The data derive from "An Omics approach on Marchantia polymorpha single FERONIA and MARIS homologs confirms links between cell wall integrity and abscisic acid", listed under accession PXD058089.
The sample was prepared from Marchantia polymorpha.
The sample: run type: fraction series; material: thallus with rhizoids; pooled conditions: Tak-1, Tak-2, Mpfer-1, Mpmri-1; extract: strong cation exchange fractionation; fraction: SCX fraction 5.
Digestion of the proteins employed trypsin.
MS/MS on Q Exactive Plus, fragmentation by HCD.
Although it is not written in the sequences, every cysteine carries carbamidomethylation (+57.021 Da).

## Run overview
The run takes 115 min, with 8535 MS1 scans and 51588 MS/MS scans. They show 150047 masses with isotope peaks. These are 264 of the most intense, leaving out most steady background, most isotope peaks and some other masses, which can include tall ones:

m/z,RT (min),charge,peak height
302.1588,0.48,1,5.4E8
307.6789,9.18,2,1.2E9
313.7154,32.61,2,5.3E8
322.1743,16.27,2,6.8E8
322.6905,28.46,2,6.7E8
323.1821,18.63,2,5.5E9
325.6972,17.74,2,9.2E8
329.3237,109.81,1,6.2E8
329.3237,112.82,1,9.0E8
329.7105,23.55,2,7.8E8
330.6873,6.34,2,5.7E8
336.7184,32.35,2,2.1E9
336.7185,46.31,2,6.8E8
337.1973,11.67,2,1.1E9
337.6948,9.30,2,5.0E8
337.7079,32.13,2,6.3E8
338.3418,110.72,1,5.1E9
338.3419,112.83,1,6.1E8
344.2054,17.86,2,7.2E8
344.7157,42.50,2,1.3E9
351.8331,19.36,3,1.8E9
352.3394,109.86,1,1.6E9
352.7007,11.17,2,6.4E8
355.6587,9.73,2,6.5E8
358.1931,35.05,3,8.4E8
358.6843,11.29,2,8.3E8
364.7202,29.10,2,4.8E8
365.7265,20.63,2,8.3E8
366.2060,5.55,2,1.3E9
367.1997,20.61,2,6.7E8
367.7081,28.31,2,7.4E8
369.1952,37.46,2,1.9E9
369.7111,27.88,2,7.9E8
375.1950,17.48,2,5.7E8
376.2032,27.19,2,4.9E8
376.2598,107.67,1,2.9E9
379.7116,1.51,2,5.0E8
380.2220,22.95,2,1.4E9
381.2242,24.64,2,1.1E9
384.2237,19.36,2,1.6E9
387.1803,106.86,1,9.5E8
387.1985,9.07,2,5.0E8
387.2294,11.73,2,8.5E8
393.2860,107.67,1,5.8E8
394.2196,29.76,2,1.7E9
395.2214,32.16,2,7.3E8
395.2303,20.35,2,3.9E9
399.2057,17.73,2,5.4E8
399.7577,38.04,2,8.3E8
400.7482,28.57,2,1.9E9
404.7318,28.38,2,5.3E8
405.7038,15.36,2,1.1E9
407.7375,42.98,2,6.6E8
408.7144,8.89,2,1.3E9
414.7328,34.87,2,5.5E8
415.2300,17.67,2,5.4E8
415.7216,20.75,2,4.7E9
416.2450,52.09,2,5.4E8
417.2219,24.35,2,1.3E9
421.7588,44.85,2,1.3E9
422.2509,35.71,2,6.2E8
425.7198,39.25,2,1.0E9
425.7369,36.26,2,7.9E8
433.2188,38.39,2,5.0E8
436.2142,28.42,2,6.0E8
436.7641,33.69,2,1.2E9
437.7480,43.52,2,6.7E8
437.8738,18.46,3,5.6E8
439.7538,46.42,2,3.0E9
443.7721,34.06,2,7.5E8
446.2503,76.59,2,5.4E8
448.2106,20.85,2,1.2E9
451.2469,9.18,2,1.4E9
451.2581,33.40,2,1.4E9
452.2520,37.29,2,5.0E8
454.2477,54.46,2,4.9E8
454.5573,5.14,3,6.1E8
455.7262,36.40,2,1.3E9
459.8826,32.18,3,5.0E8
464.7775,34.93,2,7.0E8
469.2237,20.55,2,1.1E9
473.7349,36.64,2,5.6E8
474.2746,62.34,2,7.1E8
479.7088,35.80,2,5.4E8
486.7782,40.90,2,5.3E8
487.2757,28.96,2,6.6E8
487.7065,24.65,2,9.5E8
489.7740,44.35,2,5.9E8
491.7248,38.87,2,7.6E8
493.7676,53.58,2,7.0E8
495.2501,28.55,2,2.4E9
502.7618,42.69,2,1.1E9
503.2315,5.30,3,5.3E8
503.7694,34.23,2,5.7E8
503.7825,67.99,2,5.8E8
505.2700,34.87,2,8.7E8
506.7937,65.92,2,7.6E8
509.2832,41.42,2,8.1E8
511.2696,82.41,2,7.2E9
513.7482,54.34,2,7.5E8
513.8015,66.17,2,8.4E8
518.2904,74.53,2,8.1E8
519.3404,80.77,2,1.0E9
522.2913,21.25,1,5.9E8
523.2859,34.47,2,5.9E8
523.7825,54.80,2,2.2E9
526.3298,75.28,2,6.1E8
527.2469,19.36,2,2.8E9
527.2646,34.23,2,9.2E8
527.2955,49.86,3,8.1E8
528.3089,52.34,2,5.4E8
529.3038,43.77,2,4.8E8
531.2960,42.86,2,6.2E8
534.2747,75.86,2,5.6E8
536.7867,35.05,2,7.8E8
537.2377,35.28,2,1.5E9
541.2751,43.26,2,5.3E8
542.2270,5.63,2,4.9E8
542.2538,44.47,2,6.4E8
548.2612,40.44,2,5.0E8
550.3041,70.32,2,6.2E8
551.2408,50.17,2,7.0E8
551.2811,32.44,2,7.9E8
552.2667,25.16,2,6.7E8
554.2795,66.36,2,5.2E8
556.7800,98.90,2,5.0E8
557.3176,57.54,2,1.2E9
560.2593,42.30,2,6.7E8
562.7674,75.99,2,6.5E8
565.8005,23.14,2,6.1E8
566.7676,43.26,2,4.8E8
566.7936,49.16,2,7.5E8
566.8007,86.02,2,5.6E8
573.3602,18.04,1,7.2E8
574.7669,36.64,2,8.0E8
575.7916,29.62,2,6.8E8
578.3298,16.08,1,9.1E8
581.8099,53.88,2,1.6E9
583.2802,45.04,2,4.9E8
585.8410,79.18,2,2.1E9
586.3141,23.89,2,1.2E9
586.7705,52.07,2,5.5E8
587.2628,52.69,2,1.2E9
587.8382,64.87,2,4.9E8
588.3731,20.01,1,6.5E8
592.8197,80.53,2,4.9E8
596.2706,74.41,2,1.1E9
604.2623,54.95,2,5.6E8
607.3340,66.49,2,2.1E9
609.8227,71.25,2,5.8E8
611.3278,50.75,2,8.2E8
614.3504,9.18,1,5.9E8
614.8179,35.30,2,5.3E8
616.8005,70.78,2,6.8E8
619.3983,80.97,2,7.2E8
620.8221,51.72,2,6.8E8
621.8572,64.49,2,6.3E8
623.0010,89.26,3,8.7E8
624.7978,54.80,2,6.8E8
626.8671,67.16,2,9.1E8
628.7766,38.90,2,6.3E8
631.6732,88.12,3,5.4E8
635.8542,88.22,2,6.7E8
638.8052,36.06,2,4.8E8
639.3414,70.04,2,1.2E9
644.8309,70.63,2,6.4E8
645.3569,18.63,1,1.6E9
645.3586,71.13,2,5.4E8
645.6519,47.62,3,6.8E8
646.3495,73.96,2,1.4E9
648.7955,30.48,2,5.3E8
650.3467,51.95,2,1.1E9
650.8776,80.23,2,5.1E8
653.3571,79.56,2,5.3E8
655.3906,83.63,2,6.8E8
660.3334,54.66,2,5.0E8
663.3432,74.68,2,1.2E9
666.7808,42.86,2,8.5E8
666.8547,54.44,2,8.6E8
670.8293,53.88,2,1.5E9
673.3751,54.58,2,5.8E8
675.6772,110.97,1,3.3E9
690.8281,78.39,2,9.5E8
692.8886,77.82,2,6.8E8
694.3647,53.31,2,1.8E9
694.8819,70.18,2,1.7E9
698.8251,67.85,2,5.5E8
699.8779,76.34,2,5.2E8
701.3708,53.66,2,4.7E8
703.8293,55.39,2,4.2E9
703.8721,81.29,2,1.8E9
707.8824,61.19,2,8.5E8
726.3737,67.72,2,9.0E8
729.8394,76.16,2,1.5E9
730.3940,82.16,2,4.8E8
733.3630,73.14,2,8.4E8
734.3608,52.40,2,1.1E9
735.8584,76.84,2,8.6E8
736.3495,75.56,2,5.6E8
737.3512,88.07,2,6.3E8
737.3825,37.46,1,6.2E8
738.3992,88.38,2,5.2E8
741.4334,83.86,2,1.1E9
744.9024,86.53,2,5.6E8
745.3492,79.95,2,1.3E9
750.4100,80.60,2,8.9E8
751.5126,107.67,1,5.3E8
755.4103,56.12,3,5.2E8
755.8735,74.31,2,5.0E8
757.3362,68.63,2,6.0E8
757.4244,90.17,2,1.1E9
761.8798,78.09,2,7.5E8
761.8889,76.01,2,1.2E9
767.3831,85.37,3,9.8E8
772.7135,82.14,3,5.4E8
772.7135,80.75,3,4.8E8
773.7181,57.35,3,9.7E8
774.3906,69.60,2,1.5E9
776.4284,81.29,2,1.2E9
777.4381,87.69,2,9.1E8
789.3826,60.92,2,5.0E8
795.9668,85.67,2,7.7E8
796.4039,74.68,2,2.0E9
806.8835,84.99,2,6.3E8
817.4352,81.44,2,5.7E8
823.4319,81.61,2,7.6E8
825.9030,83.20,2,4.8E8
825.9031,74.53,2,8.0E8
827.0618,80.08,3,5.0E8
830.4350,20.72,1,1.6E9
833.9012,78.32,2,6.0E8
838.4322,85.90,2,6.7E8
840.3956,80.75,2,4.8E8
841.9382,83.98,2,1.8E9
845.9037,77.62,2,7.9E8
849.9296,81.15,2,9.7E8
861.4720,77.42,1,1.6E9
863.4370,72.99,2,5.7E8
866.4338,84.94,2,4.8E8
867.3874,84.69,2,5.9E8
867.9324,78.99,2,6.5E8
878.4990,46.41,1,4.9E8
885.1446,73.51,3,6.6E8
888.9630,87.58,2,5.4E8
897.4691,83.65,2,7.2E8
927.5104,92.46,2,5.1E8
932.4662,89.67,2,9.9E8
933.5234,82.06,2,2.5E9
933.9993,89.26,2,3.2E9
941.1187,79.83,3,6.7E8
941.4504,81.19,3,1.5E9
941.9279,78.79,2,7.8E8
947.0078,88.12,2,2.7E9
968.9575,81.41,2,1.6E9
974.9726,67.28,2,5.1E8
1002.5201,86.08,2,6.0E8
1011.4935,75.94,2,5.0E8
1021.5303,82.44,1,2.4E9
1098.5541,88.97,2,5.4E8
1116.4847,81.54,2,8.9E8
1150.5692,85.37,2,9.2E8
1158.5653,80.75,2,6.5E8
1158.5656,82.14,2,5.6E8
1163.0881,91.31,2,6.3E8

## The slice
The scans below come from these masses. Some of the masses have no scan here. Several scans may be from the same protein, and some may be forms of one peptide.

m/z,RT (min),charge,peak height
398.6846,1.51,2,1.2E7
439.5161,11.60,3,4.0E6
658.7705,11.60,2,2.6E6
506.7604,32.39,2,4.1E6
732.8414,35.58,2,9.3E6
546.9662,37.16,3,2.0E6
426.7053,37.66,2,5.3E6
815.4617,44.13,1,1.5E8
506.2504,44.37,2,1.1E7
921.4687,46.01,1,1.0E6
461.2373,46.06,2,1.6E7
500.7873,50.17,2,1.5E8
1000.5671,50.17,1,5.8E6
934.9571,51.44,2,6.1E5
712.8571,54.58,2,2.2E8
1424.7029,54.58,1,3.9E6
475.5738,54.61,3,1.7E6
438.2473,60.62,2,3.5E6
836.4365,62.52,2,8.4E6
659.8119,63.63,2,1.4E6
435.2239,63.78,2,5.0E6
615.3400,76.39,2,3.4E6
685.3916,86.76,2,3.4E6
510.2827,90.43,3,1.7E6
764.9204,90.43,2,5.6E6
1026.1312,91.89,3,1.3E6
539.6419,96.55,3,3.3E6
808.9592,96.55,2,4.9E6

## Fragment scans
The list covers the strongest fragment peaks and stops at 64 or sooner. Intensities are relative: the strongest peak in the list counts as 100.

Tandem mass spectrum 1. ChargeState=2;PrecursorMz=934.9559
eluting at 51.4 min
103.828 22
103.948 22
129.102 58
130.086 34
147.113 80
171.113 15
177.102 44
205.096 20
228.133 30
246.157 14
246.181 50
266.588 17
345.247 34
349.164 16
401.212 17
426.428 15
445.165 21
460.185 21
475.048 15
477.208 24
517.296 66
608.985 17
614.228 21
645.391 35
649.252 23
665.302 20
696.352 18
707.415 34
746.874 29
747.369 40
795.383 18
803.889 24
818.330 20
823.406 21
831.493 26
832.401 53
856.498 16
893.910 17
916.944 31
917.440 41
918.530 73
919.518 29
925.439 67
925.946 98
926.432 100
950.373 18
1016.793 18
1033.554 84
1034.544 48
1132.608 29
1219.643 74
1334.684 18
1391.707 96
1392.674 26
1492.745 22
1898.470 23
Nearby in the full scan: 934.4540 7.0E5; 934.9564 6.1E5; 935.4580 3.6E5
Candidates, best first: {"GFGNTGDSVDSSVKGDVVK isolated at M+1": 0.99}
From: Rhodanese domain-containing protein (AXG93_4295s1340, A0A176WAV0)
Labelled peaks:
925.95,prec-NH3^2+
1391.71,y14
1033.55,y10
147.11,y1
1219.64,y12
918.53,y9
925.44,prec-H2O^2+
517.30,y5
129.10,y1-H2O
832.40,y17^2+
246.18,y2
177.10,a2
747.37,y15^2+ 13C
645.39,y6
345.25,y3
130.09,y1-NH3
1132.61,y11
746.87,y15^2+
831.49,y8
803.89,y16^2+
477.21,b5
649.25,b7
1492.75,y15
823.41,y17-H2O^2+
460.19,b5-NH3
818.33,b9-NH3
205.10,b2
1334.68,y13
696.35,y14^2+
795.38,y16-NH3^2+
950.37,b10

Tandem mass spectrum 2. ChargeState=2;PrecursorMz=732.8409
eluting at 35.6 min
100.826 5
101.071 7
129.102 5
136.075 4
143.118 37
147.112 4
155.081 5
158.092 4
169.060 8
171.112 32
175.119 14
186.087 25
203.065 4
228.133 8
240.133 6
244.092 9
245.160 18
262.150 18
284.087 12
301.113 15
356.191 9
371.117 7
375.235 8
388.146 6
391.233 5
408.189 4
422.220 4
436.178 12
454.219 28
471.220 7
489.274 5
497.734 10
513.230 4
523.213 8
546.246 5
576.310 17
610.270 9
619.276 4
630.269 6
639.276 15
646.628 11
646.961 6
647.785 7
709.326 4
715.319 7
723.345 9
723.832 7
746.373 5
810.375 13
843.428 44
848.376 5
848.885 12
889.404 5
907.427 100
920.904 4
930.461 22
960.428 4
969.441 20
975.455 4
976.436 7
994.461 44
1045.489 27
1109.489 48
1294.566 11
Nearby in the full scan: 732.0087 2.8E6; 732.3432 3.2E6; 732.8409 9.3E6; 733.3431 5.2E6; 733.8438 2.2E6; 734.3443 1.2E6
Candidates, best first: {"GLGQDSPSM[Oxidation]SNLSR": 0.99}
From: Growth-regulating factor (AXG93_1333s1220, A0A176WP75)
Labelled peaks:
907.43,y8
1109.49,y10
994.46,y9
843.43,y8-CH4SO
143.12,a2
171.11,b2
454.22,y8^2+
1045.49,y10-CH4SO
186.09,internal GQ
930.46,y9-CH4SO
262.15,y2
576.31,y5
639.28,y12-NH3^2+
301.11,internal GQD
175.12,y1
810.38,y7
1294.57,y12
497.73,y9^2+
610.27,y11-H2O^2+
356.19,b4
723.35,y6
244.09,internal QD
375.24,y3
228.13,b3
101.07,immonium Q
471.22,b5
647.79,y12^2+
723.83,prec-H2O^2+
388.15,internal GQDS
746.37,y7-CH4SO
546.25,y10-H2O^2+
489.27,y4
422.22,y8-CH4SO^2+
619.28,y11^2+
158.09,y1-NH3
203.07,internal DS

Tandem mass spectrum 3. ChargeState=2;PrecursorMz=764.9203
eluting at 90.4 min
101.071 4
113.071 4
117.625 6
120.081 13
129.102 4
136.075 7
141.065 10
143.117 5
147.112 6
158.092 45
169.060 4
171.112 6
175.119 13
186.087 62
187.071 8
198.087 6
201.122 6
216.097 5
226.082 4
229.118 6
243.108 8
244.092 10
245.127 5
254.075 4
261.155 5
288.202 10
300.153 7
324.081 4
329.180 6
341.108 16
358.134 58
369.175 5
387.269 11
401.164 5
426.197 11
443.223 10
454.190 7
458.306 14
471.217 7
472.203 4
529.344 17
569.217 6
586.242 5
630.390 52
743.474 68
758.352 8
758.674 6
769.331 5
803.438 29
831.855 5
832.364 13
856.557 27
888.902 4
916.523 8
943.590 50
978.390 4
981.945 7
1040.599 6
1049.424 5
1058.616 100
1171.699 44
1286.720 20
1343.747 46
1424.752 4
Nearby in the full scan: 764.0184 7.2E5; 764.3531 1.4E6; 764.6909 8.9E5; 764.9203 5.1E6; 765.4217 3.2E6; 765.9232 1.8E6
Candidates, best first: {"NAGDIDSLLTAAVIR": 0.99}
From: Rhodanese domain-containing protein (AXG93_4295s1340, A0A176WAV0)
Labelled peaks:
1058.62,y10
743.47,y7
186.09,b2
358.13,b4
630.39,y6
943.59,y9
1343.75,y13
158.09,a2
1171.70,y11
856.56,y8
1286.72,y12
529.34,y5
341.11,b4-NH3
458.31,y4
175.12,y1
387.27,y3
288.20,y2
443.22,a5
244.09,internal AGD
243.11,b3
471.22,b5
454.19,b5-NH3
569.22,b6-NH3
171.11,internal AV
201.12,internal SL
1040.60,y10-H2O
229.12,internal DI
401.16,internal GDID
143.12,internal AV-CO
586.24,b6
769.33,b8-NH3
169.06,b2-NH3
226.08,b3-NH3

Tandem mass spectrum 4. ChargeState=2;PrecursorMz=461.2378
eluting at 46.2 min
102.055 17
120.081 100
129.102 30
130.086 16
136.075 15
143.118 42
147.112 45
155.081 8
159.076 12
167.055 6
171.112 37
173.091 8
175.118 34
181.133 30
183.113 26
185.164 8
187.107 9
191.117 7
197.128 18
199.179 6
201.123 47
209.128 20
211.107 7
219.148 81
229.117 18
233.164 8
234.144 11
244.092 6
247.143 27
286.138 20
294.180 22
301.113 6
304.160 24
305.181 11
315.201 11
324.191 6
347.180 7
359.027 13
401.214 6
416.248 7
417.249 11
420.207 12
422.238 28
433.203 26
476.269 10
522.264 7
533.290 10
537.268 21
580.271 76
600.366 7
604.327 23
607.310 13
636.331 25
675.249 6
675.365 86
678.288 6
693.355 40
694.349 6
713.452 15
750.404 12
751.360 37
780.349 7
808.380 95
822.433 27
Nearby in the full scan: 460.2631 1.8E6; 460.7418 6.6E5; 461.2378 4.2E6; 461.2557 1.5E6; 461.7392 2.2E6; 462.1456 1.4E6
Candidates, best first: {"LGDVDGAFK": 0.99}
From: Pentacotripeptide-repeat region of PRORP domain-containing protein (AXG93_909s1110, A0A176VG40)
Labelled peaks:
120.08,immonium F
808.38,y8
147.11,y1
143.12,a2
171.11,b2
751.36,y7
129.10,y1-H2O
422.24,y4
636.33,y6
294.18,y2
537.27,y5
286.14,b3
130.09,y1-NH3
244.09,internal DGA

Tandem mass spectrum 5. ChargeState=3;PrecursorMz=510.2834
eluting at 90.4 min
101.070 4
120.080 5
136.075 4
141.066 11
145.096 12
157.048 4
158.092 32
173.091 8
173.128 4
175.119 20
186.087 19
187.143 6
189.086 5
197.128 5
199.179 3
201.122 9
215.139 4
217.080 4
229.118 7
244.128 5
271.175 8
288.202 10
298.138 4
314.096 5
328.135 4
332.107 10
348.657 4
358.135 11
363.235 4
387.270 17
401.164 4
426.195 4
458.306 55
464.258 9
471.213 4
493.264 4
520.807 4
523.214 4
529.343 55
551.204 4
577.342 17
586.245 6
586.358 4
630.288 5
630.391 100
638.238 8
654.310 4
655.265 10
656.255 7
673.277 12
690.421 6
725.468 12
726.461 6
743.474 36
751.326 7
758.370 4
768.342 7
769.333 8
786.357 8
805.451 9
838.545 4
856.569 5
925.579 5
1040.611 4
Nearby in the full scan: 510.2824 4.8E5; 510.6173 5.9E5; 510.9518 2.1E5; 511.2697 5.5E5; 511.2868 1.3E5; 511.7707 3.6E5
Same neutral mass as scan 3, at another charge and at about the same time. Recurring here: that scan's b6, y1, y2, y3, y4, y5, y6 and y7.
Candidates, best first: {"NAGDIDSLLTAAVIR": 0.99}
From: Rhodanese domain-containing protein (AXG93_4295s1340, A0A176WAV0)
Labelled peaks:
630.39,y6
529.34,y5
458.31,y4
743.47,y7
158.09,a2
175.12,y1
186.09,b2
387.27,y3
145.10,internal TA-CO
673.28,b7
725.47,y7-H2O
358.14,b4
288.20,y2
655.27,b7-H2O
201.12,internal SL
769.33,b8-NH3
786.36,b8
271.18,y2-NH3
173.09,internal TA
229.12,internal DI
656.26,b7-NH3
187.14,internal LT-CO
586.25,b6
244.13,internal TAA
925.58,y9-H2O
197.13,internal LT-H2O
363.24,y7-H2O^2+
838.55,y8-H2O
471.21,b5
1040.61,y10-H2O
401.16,internal GDID
520.81,y10-H2O^2+
758.37,a8
173.13,internal SL-CO
586.36,y11^2+
215.14,internal LT
Probable co-eluting peptide: DTDILAAFR (2+, m/z 511.27): b2 217.08, b3 332.11, y4 464.26, y5 577.34, y7 805.45

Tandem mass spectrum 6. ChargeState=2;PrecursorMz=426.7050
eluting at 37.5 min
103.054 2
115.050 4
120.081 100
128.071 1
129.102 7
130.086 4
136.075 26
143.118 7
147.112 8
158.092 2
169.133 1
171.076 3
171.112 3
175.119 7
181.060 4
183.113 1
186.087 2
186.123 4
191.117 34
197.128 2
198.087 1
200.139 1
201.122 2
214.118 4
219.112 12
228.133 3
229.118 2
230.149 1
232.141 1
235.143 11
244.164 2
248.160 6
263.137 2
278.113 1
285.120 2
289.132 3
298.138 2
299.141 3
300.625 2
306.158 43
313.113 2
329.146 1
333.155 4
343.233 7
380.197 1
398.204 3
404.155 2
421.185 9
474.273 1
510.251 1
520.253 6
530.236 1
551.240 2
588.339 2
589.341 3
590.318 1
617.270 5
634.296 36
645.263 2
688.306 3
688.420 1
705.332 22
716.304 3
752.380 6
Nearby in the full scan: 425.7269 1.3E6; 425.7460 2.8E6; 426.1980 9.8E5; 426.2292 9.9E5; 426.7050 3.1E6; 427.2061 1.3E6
Candidates, best first: {"FANVDMR": 0.99}
From: 40S ribosomal protein S16 (Mp_1g07720, A0AAF6AMN6)
Labelled peaks:
120.08,immonium F
306.16,y2
634.30,y5
191.12,a2
705.33,y6
219.11,b2
421.19,y3
175.12,y1
520.25,y4
617.27,y5-NH3
186.12,internal NV-CO
333.16,b3
214.12,internal NV
688.31,y6-NH3
289.13,y2-NH3
158.09,y1-NH3
404.16,y3-NH3
186.09,internal AN
329.15,internal NVD

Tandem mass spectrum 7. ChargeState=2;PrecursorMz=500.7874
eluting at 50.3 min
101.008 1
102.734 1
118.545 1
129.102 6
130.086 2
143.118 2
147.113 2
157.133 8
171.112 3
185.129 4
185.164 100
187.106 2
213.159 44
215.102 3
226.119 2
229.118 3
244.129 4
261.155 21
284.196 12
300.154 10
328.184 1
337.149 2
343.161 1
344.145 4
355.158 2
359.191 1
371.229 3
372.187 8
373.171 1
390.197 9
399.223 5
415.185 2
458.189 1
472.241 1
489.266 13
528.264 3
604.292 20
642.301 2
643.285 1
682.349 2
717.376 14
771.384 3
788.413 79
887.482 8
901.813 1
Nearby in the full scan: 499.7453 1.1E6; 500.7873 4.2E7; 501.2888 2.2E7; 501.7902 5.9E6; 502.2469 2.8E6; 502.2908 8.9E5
Candidates, best first: {"LVAIDVENK": 0.99}
From: Bet v I/Major latex protein domain-containing protein (AXG93_1847s1210, A0A176VFM2)
Labelled peaks:
185.16,a2
788.41,y7
213.16,b2
261.16,y2
604.29,y5
717.38,y6
489.27,y4
284.20,b3
300.15,internal AID
390.20,y3
372.19,y3-H2O
887.48,y8
157.13,internal AI-CO
129.10,y1-H2O
399.22,internal VAID
185.13,internal AI
244.13,y2-NH3
344.15,internal DVE
215.10,internal DV
771.38,y7-NH3
229.12,internal ID
171.11,internal VA
187.11,internal DV-CO
143.12,internal VA-CO
147.11,y1
130.09,y1-NH3
343.16,internal VEN
458.19,internal DVEN
373.17,y3-NH3
359.19,y6^2+
472.24,y4-NH3
328.18,internal IDV

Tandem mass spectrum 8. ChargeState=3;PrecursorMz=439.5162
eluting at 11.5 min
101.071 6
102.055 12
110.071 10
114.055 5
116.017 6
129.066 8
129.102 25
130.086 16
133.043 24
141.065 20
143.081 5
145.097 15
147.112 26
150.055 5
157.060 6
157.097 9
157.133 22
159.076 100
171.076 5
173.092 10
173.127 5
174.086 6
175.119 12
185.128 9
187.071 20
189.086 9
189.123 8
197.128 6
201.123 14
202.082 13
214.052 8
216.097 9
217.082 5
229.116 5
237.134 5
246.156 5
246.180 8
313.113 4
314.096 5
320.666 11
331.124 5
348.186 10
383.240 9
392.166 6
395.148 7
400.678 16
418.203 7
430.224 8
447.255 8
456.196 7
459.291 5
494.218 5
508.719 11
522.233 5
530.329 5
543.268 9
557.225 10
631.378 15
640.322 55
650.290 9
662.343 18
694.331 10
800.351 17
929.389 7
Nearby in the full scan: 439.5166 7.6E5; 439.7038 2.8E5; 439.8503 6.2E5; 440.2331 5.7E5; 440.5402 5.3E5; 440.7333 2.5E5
Candidates, best first: {"DANSECPCHVK": 0.99}
From: Mutanase (AXG93_948s1300, A0A176VJC9)
Labelled peaks:
159.08,a2
640.32,y5
147.11,y1
129.10,y1-H2O
133.04,immonium C(cam)
187.07,b2
800.35,y6
400.68,y6^2+
130.09,y1-NH3
202.08,internal NS
102.06,immonium E
320.67,y5^2+
508.72,y8^2+
110.07,immonium H
557.23,y9-NH3^2+
383.24,y3
189.09,internal SE-CO
543.27,y4
246.18,y2
456.20,y7-H2O^2+
929.39,y7
395.15,internal PCH
174.09,internal NS-CO
392.17,y6-NH3^2+
237.13,internal HV
217.08,internal SE
331.12,internal NSE
494.22,internal PCHV
313.11,internal NSE-H2O

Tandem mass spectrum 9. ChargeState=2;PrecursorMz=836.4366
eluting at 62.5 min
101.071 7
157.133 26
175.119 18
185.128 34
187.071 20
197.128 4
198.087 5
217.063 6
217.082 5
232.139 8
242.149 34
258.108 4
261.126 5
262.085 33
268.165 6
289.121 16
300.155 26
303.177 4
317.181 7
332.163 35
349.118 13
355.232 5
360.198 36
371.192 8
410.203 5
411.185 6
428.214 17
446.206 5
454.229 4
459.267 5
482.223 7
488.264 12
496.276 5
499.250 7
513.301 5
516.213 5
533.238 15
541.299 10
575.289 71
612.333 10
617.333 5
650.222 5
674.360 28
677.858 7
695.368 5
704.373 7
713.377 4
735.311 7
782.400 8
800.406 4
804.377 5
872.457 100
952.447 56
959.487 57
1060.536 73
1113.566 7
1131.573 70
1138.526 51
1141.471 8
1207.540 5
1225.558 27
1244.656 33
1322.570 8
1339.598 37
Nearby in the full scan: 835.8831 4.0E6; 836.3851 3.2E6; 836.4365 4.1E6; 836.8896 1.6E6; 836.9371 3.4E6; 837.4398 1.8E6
Candidates, best first: {"GELQLATSPASSAVQGR": 0.99}
From: Rhodanese domain-containing protein (AXG93_4295s1340, A0A176WAV0)
Labelled peaks:
872.46,y9
1060.54,y11
1131.57,y12
959.49,y10
360.20,y3
242.15,internal LQ
185.13,internal LA
1244.66,y13
157.13,internal LA-CO
300.16,b3
187.07,b2
175.12,y1
428.21,b4
541.30,b5
612.33,b6
782.40,b8-H2O
371.19,internal ELQ
232.14,y2
1113.57,y12-H2O
677.86,y14-H2O^2+
704.37,y7
101.07,immonium Q
411.19,b4-NH3
459.27,y4
355.23,internal LQL
410.20,b4-H2O
513.30,a5
695.37,b7-H2O
617.33,y6
713.38,b7
800.41,b8

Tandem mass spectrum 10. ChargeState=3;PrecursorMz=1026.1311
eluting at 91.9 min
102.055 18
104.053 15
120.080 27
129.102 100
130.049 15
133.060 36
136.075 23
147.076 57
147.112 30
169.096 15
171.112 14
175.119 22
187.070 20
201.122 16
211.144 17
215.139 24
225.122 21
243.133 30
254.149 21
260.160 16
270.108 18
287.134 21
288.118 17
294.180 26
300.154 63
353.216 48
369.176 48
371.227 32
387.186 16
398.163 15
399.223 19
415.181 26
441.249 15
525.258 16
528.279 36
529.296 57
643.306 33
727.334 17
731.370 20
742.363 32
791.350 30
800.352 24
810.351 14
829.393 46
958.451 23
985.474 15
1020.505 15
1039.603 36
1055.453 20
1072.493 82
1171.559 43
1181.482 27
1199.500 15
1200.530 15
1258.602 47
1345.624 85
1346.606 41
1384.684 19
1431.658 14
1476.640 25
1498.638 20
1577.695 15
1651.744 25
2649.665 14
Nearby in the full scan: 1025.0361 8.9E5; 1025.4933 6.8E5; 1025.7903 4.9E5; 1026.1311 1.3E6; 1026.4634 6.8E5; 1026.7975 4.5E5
Candidates, best first: {"EN[Deamidated]GIKPGDQDGSLGETMSSVNESVDSFFK isolated at M+1": 0.90}
From: Rhodanese domain-containing protein (AXG93_4295s1340, A0A176WAV0)
Labelled peaks:
129.10,y1-H2O
1345.62,y12
1072.49,y9
300.15,internal LGE
1258.60,y11
829.39,y7
1171.56,y10
528.28,y4
643.31,y5
742.36,y6
147.11,y1
791.35,b16-H2O^2+
1181.48,y22-NH3^2+
120.08,immonium F
294.18,y2
415.18,b4
1476.64,y13
800.35,b16^2+
958.45,y8
1055.45,b10
1498.64,b15
187.07,internal GE
102.06,a1
270.11,internal PGD
288.12,internal GET
525.26,b5-H2O
201.12,internal SL
387.19,a4
398.16,b4-NH3
104.05,immonium M
1577.70,y14
1199.50,b12
441.25,y3
171.11,internal GI

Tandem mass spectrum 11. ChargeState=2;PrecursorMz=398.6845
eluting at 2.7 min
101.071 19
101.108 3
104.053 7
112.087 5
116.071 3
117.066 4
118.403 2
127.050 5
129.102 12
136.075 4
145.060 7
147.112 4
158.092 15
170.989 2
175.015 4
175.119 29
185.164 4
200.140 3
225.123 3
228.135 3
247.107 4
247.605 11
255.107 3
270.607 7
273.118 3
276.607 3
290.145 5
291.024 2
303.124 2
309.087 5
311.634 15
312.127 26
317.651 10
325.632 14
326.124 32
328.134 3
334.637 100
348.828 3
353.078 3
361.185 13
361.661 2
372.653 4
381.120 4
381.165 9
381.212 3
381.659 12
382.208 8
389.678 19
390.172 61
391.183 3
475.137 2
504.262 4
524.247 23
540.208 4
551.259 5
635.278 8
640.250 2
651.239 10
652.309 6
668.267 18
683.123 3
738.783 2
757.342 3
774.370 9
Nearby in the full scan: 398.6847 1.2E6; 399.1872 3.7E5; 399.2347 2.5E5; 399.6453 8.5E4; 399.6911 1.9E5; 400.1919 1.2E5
Candidates, best first: {"GSQYADR": 0.85}
From: Peptidase M16 N-terminal domain-containing protein (Mp_3g01210, A0AAF6AW87)
Labelled peaks:
390.17,prec-NH3^2+
175.12,y1
524.25,y4
389.68,prec-H2O^2+
101.07,immonium Q
158.09,y1-NH3
361.19,y3
317.65,y5-H2O^2+
635.28,y5-NH3
145.06,b2
652.31,y5
112.09,immonium R-NH3
290.15,y2
127.05,b2-H2O
136.08,immonium Y
117.07,a2
255.11,b3-H2O
273.12,b3
361.66,y6-NH3^2+

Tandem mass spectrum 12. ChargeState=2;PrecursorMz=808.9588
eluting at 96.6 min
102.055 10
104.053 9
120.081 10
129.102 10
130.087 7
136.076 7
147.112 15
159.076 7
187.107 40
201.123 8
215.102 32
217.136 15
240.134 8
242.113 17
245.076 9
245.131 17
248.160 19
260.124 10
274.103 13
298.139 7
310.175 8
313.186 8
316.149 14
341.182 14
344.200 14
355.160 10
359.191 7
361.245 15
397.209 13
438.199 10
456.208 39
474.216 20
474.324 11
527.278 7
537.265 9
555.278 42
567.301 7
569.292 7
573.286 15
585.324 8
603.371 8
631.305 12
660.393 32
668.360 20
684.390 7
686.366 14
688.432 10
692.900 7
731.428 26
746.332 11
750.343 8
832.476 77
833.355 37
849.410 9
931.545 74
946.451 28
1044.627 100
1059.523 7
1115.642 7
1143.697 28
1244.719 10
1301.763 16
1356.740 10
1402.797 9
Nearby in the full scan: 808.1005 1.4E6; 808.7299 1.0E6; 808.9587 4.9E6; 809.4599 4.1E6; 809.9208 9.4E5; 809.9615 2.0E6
Candidates, best first: {"DVTGTVLVTAGELLTK": 0.99}
From: Rhodanese domain-containing protein (AXG93_4295s1340, A0A176WAV0)
Labelled peaks:
1044.63,y10
832.48,y8
931.55,y9
555.28,b6-H2O
187.11,a2
456.21,b5-H2O
660.39,y6
215.10,b2
1143.70,y11
731.43,y7
474.22,b5
668.36,b7-H2O
248.16,y2
242.11,internal TGT-H2O
1301.76,y13
573.29,b6
147.11,y1
361.25,y3
316.15,b3
686.37,b7
474.32,y4
102.06,immonium E
355.16,b4-H2O
129.10,y1-H2O
260.12,internal TGT
201.12,internal VT
603.37,y5
692.90,y14-H2O^2+
359.19,internal VTGT
130.09,y1-NH3
159.08,internal TG
298.14,b3-H2O

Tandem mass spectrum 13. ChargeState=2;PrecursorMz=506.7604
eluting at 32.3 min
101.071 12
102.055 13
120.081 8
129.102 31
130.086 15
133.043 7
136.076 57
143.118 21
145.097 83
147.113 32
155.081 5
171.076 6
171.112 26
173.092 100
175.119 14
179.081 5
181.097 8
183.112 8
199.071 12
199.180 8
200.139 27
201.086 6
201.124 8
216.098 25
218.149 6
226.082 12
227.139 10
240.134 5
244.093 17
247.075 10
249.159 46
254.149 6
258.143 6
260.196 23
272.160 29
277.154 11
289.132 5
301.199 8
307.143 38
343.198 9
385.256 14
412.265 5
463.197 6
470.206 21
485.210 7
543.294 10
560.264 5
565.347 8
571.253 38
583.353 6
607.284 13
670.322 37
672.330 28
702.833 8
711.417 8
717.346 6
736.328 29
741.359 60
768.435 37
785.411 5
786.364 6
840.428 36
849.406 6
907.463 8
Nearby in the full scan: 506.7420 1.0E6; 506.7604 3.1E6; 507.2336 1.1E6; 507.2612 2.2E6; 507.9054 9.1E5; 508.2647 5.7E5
Candidates, best first: {"TAVAVTYCK": 0.99}
From: 40S ribosomal protein S16 (Mp_1g07720, A0AAF6AMN6)
Labelled peaks:
173.09,b2
145.10,a2
741.36,y6
136.08,immonium Y
307.14,y2
571.25,y4
670.32,y5
840.43,y7
147.11,y1
129.10,y1-H2O
272.16,b3
171.11,internal AV
470.21,y3
143.12,internal AV-CO
130.09,y1-NH3
343.20,b4
183.11,internal VT-H2O
201.12,internal VT
133.04,immonium C(cam)
254.15,b3-H2O
289.13,y2-H2O
155.08,b2-H2O

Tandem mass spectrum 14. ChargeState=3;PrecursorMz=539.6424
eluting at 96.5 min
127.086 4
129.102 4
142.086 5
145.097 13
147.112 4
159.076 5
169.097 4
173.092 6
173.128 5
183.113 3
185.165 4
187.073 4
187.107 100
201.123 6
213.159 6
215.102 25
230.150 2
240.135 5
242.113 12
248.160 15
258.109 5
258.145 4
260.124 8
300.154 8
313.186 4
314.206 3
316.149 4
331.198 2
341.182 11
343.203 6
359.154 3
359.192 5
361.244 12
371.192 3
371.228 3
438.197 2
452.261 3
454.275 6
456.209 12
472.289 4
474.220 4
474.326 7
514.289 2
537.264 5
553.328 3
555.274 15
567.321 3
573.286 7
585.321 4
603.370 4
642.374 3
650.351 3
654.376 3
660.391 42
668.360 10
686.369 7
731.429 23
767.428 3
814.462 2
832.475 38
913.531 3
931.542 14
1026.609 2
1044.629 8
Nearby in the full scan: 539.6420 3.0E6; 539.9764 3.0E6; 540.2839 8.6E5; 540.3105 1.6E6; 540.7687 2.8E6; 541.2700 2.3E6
Same neutral mass as scan 12, in a different charge state and at about the same time. Recurring here: scan 12's y3, y4, y5, y6, y7, y8, y9 and y10.
Candidates, best first: {"DVTGTVLVTAGELLTK": 0.99}
From: Rhodanese domain-containing protein (AXG93_4295s1340, A0A176WAV0)
Labelled peaks:
187.11,a2
660.39,y6
832.48,y8
215.10,b2
731.43,y7
248.16,y2
555.27,b6-H2O
931.54,y9
145.10,internal TA-CO
361.24,y3
456.21,b5-H2O
242.11,internal TGT-H2O
668.36,b7-H2O
260.12,internal TGT
1044.63,y10
300.15,internal GEL
474.33,y4
573.29,b6
686.37,b7
173.09,internal TA
201.12,internal VT
213.16,internal VL
159.08,internal TG
240.14,internal VTG-H2O
173.13,internal VT-CO
359.19,internal VTGT
258.11,internal AGE
185.17,internal VL-CO
147.11,y1
187.07,internal GE
603.37,y5
258.15,internal VTG
129.10,y1-H2O
316.15,b3
474.22,b5
183.11,internal VT-H2O
359.15,internal TAGE
642.37,y6-H2O
913.53,y9-H2O
767.43,b8-H2O
371.19,internal AGEL
371.23,internal GTVL
314.21,internal TVL
814.46,y8-H2O
230.15,y2-H2O
1026.61,y10-H2O

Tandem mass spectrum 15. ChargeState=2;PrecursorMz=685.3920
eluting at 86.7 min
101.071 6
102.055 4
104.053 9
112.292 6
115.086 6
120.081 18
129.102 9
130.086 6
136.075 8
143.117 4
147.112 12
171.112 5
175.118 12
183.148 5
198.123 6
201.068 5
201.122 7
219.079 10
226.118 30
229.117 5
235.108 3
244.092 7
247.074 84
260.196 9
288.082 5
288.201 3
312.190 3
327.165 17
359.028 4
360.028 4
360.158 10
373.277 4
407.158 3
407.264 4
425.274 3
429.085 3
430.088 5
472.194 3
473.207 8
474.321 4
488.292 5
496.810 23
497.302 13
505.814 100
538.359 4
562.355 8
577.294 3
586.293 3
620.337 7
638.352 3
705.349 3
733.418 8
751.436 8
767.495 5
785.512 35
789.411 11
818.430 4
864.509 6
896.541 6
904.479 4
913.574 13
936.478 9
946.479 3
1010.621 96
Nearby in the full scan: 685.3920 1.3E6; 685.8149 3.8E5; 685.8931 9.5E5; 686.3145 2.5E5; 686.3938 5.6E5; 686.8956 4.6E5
Candidates, best first: {"MDIPQTPLTILK": 0.98}
From: Rhodanese domain-containing protein (AXG93_4295s1340, A0A176WAV0)
Labelled peaks:
505.81,y9^2+
1010.62,y9
247.07,b2
785.51,y7
226.12,internal PQ
496.81,y9-H2O^2+
327.17,internal PQT
913.57,y8
497.30,y9-NH3^2+
147.11,y1
360.16,b3
219.08,a2
260.20,y2
129.10,y1-H2O
104.05,immonium M
562.36,y10^2+
201.12,internal DI-CO
896.54,y8-NH3
198.12,internal PQ-CO
101.07,immonium Q
130.09,y1-NH3
229.12,internal DI
767.50,y7-H2O
373.28,y3
538.36,internal PLTIL
638.35,internal PQTPLT
425.27,internal PLTI
312.19,internal TPL

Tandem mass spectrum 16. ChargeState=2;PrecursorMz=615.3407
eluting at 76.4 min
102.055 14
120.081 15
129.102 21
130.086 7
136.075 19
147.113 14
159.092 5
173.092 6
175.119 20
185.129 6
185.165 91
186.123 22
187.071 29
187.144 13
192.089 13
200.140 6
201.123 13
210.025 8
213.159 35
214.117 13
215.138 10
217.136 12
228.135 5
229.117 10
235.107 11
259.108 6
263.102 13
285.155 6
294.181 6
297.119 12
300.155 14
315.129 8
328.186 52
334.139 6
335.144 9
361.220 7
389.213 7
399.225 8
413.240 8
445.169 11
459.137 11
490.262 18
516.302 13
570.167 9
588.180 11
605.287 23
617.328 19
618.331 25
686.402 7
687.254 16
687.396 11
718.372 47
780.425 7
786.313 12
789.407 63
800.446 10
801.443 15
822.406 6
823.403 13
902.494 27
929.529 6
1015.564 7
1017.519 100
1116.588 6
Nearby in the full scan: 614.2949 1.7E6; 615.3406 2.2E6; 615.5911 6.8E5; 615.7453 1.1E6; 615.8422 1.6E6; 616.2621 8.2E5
Candidates, best first: {"LVDLALDEVSR": 0.99}
From: Peptidase M16 N-terminal domain-containing protein (Mp_3g01210, A0AAF6AW87)
Labelled peaks:
1017.52,y9
185.17,a2
789.41,y7
328.19,b3
718.37,y6
213.16,b2
902.49,y8
605.29,y5
175.12,y1
490.26,y4
102.06,immonium E
300.16,internal DLA
201.12,internal DL-CO
229.12,internal DL
399.23,internal VDLA
413.24,internal DLAL
361.22,y3
1116.59,y10
185.13,internal LA

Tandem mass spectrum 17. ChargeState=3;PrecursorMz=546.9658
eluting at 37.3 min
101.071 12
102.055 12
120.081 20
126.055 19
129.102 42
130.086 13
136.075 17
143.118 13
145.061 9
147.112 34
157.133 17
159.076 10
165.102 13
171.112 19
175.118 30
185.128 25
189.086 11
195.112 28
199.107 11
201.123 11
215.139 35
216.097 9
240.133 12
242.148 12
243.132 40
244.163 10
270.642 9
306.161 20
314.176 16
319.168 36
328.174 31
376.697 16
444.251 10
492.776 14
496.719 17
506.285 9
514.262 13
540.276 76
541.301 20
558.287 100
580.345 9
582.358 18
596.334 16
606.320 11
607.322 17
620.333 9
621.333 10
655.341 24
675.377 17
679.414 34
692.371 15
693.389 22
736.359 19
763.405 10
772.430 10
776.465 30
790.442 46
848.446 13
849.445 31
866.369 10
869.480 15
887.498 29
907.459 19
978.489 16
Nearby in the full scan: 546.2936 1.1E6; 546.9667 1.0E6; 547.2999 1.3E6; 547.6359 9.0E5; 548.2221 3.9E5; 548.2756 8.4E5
Candidates, best first: none found

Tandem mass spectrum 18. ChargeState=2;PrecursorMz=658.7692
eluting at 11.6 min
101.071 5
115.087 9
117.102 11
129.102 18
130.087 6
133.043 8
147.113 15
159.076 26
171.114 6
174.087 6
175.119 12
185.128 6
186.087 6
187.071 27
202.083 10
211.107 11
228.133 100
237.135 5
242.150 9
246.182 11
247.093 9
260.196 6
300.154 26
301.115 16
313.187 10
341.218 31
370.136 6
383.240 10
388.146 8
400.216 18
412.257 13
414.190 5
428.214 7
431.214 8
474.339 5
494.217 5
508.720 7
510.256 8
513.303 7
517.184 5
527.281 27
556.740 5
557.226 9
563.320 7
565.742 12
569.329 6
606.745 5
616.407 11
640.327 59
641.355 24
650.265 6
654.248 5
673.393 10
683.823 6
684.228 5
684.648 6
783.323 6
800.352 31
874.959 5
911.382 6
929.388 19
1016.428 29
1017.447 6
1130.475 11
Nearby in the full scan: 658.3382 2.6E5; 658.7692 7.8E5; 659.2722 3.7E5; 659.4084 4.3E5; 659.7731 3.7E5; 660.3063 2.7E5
Same neutral mass as scan 8, in a different charge state and at about the same time. Shared peaks include that scan's b2, y1, y2, y3, y5, y6, y7 and y8^2+.
Candidates, best first: {"DANSECPCHVK": 0.99}
From: Mutanase (AXG93_948s1300, A0A176VJC9)
Labelled peaks:
640.33,y5
800.35,y6
1016.43,y8
187.07,b2
159.08,a2
929.39,y7
129.10,y1-H2O
301.12,b3
147.11,y1
565.74,y9^2+
246.18,y2
1130.48,y9
383.24,y3
557.23,y9-NH3^2+
388.15,b4
133.04,immonium C(cam)
508.72,y8^2+
650.27,prec-NH3^2+
911.38,y7-H2O
370.14,b4-H2O
130.09,y1-NH3
783.32,y6-NH3
556.74,y9-H2O^2+
494.22,internal PCHV
517.18,b5

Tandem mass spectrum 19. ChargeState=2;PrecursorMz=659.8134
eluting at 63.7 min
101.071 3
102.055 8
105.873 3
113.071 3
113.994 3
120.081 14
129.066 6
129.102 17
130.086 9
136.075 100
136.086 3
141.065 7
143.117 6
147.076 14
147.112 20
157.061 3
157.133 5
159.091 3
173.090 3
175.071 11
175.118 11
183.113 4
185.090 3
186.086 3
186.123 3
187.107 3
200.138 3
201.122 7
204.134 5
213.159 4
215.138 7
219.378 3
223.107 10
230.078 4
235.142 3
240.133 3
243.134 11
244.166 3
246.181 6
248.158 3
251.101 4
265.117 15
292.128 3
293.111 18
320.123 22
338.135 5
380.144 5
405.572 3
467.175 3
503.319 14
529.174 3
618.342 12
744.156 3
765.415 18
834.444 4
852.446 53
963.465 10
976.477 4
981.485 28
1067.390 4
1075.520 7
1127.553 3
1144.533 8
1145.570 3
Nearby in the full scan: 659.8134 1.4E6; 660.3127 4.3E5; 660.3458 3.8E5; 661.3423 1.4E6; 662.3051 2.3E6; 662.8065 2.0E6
Candidates, best first: {"SSYESFN[Deamidated]GSLVK": 0.99}
From: Rhodanese domain-containing protein (AXG93_4295s1340, A0A176WAV0)
Labelled peaks:
136.08,immonium Y
852.45,y8
981.49,y9
320.12,b3-H2O
147.11,y1
293.11,internal YE
765.42,y7
129.10,y1-H2O
265.12,internal YE-CO
503.32,y5
147.08,a2
120.08,immonium F
618.34,y6
175.07,b2
963.47,y9-H2O
223.11,internal SY-CO
130.09,y1-NH3
1144.53,y10
102.06,immonium E
201.12,internal SL
246.18,y2
338.14,b3
380.14,internal SYE
213.16,internal LV
834.44,y8-H2O
183.11,internal SL-H2O
251.10,internal SY
467.18,b4
157.06,b2-H2O

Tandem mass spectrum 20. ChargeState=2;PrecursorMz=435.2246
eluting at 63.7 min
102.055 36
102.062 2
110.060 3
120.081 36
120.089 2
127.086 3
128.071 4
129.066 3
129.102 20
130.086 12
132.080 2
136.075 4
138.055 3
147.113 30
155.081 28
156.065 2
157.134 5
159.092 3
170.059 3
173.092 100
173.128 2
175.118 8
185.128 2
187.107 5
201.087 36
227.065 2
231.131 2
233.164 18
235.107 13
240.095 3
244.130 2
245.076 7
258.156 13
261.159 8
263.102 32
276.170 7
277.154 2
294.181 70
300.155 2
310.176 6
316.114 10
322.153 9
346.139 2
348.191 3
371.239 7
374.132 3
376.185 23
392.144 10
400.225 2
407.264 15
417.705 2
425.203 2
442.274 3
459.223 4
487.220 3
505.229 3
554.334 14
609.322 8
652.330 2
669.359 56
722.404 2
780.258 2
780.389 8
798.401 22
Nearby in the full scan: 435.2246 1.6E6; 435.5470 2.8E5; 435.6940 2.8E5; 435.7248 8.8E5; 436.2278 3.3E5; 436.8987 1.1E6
Candidates, best first: {"AEDFIFK": 0.99}
From: Germin-like protein (AXG93_468s1000, A0A176VT39)
Labelled peaks:
173.09,a2
294.18,y2
669.36,y5
102.06,immonium E
201.09,b2
120.08,immonium F
263.10,internal DF
147.11,y1
376.19,internal DFI
798.40,y6
129.10,y1-H2O
233.16,internal FI-CO
407.26,y3
554.33,y4
235.11,internal DF-CO
130.09,y1-NH3
392.14,internal EDF
316.11,b3
780.39,y6-H2O
261.16,internal FI
276.17,y2-H2O
245.08,internal ED
505.23,internal EDFI
374.13,internal EDF-H2O
227.07,internal ED-H2O
277.15,y2-NH3
652.33,y5-NH3

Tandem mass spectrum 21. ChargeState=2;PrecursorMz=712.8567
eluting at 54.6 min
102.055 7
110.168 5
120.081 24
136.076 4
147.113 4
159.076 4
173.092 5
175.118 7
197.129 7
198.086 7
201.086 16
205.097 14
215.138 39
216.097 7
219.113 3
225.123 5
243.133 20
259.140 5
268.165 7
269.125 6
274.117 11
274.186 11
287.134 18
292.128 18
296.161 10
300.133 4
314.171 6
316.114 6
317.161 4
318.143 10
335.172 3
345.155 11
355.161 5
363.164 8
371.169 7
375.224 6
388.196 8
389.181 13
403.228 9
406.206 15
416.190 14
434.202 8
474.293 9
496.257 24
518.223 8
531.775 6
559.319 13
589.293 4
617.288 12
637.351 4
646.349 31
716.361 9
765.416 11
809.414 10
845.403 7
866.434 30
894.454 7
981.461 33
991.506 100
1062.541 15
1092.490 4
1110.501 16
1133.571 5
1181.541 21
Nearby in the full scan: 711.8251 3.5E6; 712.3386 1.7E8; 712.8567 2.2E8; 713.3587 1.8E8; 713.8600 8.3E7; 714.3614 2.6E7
Candidates, best first: {"FGSAAPEGAYVVEK": 0.99}
From: Bet v I/Major latex protein domain-containing protein (AXG93_1847s1210, A0A176VFM2)
Labelled peaks:
991.51,y9
120.08,immonium F
496.26,y9^2+
287.13,internal GSAA
292.13,b3
406.21,a5
1062.54,y10
416.19,b5-H2O
205.10,b2
617.29,internal PEGAYV
765.42,y7
274.12,b3-H2O
345.16,b4-H2O
474.29,y4
434.20,b5
518.22,internal PEGAY
363.16,b4
102.06,immonium E
198.09,internal GSA-H2O
894.45,y8
216.10,internal GSA
375.22,y3
531.78,y10^2+
355.16,internal APEG
1133.57,y11
147.11,y1
637.35,y5
136.08,immonium Y
335.17,a4

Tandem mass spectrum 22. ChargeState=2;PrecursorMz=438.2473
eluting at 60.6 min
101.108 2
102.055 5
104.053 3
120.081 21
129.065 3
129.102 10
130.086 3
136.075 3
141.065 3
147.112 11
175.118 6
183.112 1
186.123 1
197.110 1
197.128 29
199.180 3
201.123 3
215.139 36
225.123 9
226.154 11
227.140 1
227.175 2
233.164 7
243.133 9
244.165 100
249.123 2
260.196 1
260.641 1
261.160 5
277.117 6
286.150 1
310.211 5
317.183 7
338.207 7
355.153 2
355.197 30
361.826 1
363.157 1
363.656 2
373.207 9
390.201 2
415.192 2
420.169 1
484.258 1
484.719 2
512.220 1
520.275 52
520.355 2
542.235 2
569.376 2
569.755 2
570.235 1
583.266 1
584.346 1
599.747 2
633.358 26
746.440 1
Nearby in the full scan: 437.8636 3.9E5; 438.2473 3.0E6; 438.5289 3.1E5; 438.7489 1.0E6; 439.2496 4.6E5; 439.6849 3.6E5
Candidates, best first: {"ELIFEPK": 0.99}
From: Mitochondrial import inner membrane translocase subunit Tim21 (AXG93_203s1190, A0A176VLG7)
Labelled peaks:
244.17,y2
520.28,y4
215.14,a2
355.20,y3-H2O
633.36,y5
120.08,immonium F
147.11,y1
226.15,y2-H2O
129.10,y1-H2O
243.13,b2
225.12,b2-H2O
373.21,y3
338.21,b3-H2O
317.18,y5^2+
233.16,internal IF-CO
277.12,internal FE
261.16,internal IF
102.06,a1
130.09,y1-NH3
199.18,internal LI-CO
390.20,internal IFE
249.12,internal FE-CO
227.18,internal LI
101.11,immonium K
746.44,y6
260.64,y4^2+
227.14,y2-NH3

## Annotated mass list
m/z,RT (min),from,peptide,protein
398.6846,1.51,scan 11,GSQYADR,Peptidase M16 N-terminal domain-containing protein (A0AAF6AW87)
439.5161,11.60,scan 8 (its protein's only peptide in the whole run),DANSECPCHVK,Mutanase (A0A176VJC9) (rests on one peptide)
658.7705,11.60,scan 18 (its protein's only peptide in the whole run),DANSECPCHVK,Mutanase (A0A176VJC9) (rests on one peptide)
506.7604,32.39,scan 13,TAVAVTYCK,40S ribosomal protein S16 (A0AAF6AMN6)
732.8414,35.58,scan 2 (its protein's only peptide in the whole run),GLGQDSPSM[Oxidation]SNLSR,Growth-regulating factor (A0A176WP75) (rests on one peptide)
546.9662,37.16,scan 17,no label,-
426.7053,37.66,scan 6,FANVDMR,40S ribosomal protein S16 (A0AAF6AMN6)
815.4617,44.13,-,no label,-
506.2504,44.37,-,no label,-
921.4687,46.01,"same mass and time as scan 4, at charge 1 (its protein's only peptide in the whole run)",LGDVDGAFK,Pentacotripeptide-repeat region of PRORP domain-containing protein (A0A176VG40) (rests on one peptide)
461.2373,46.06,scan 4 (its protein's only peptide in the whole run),LGDVDGAFK,Pentacotripeptide-repeat region of PRORP domain-containing protein (A0A176VG40) (rests on one peptide)
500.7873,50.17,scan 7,LVAIDVENK,Bet v I/Major latex protein domain-containing protein (A0A176VFM2)
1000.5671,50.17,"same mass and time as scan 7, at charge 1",LVAIDVENK,Bet v I/Major latex protein domain-containing protein (A0A176VFM2)
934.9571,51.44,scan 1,GFGNTGDSVDSSVKGDVVK isolated at M+1,Rhodanese domain-containing protein (A0A176WAV0)
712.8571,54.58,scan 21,FGSAAPEGAYVVEK,Bet v I/Major latex protein domain-containing protein (A0A176VFM2)
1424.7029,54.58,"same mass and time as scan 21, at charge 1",FGSAAPEGAYVVEK,Bet v I/Major latex protein domain-containing protein (A0A176VFM2)
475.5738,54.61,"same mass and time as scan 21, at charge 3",FGSAAPEGAYVVEK,Bet v I/Major latex protein domain-containing protein (A0A176VFM2)
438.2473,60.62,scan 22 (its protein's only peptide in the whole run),ELIFEPK,Mitochondrial import inner membrane translocase subunit Tim21 (A0A176VLG7) (rests on one peptide)
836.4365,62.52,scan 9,GELQLATSPASSAVQGR,Rhodanese domain-containing protein (A0A176WAV0)
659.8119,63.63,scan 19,SSYESFN[Deamidated]GSLVK,Rhodanese domain-containing protein (A0A176WAV0)
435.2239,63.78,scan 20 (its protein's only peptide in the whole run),AEDFIFK,Germin-like protein (A0A176VT39) (rests on one peptide)
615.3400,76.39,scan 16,LVDLALDEVSR,Peptidase M16 N-terminal domain-containing protein (A0AAF6AW87)
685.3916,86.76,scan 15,MDIPQTPLTILK,Rhodanese domain-containing protein (A0A176WAV0)
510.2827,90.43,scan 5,NAGDIDSLLTAAVIR,Rhodanese domain-containing protein (A0A176WAV0)
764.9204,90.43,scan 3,NAGDIDSLLTAAVIR,Rhodanese domain-containing protein (A0A176WAV0)
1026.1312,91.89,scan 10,EN[Deamidated]GIKPGDQDGSLGETMSSVNESVDSFFK isolated at M+1,Rhodanese domain-containing protein (A0A176WAV0)
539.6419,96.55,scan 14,DVTGTVLVTAGELLTK,Rhodanese domain-containing protein (A0A176WAV0)
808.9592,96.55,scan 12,DVTGTVLVTAGELLTK,Rhodanese domain-containing protein (A0A176WAV0)

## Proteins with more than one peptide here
- Scans 1, 3, 5, 9, 10, 12, 14, 15 and 19: 7 peptides of Rhodanese domain-containing protein (AXG93_4295s1340, A0A176WAV0). These scans cover residues 178-196, 314-342, 570-581, 638-653, 799-813, 868-879 and 970-986 of its 1037 residues.
- Scans 6 and 13: 2 peptides of 40S ribosomal protein S16 (Mp_1g07720, A0AAF6AMN6). These scans cover residues 12-20 and 57-63 of its 140 residues.
- Scans 7 and 21: 2 peptides of Bet v I/Major latex protein domain-containing protein (AXG93_1847s1210, A0A176VFM2). These scans cover residues 57-79 of its 157 residues.
- Scans 11 and 16: 2 peptides of Peptidase M16 N-terminal domain-containing protein (Mp_3g01210, A0AAF6AW87). These scans cover residues 189-195 and 855-865 of its 1007 residues.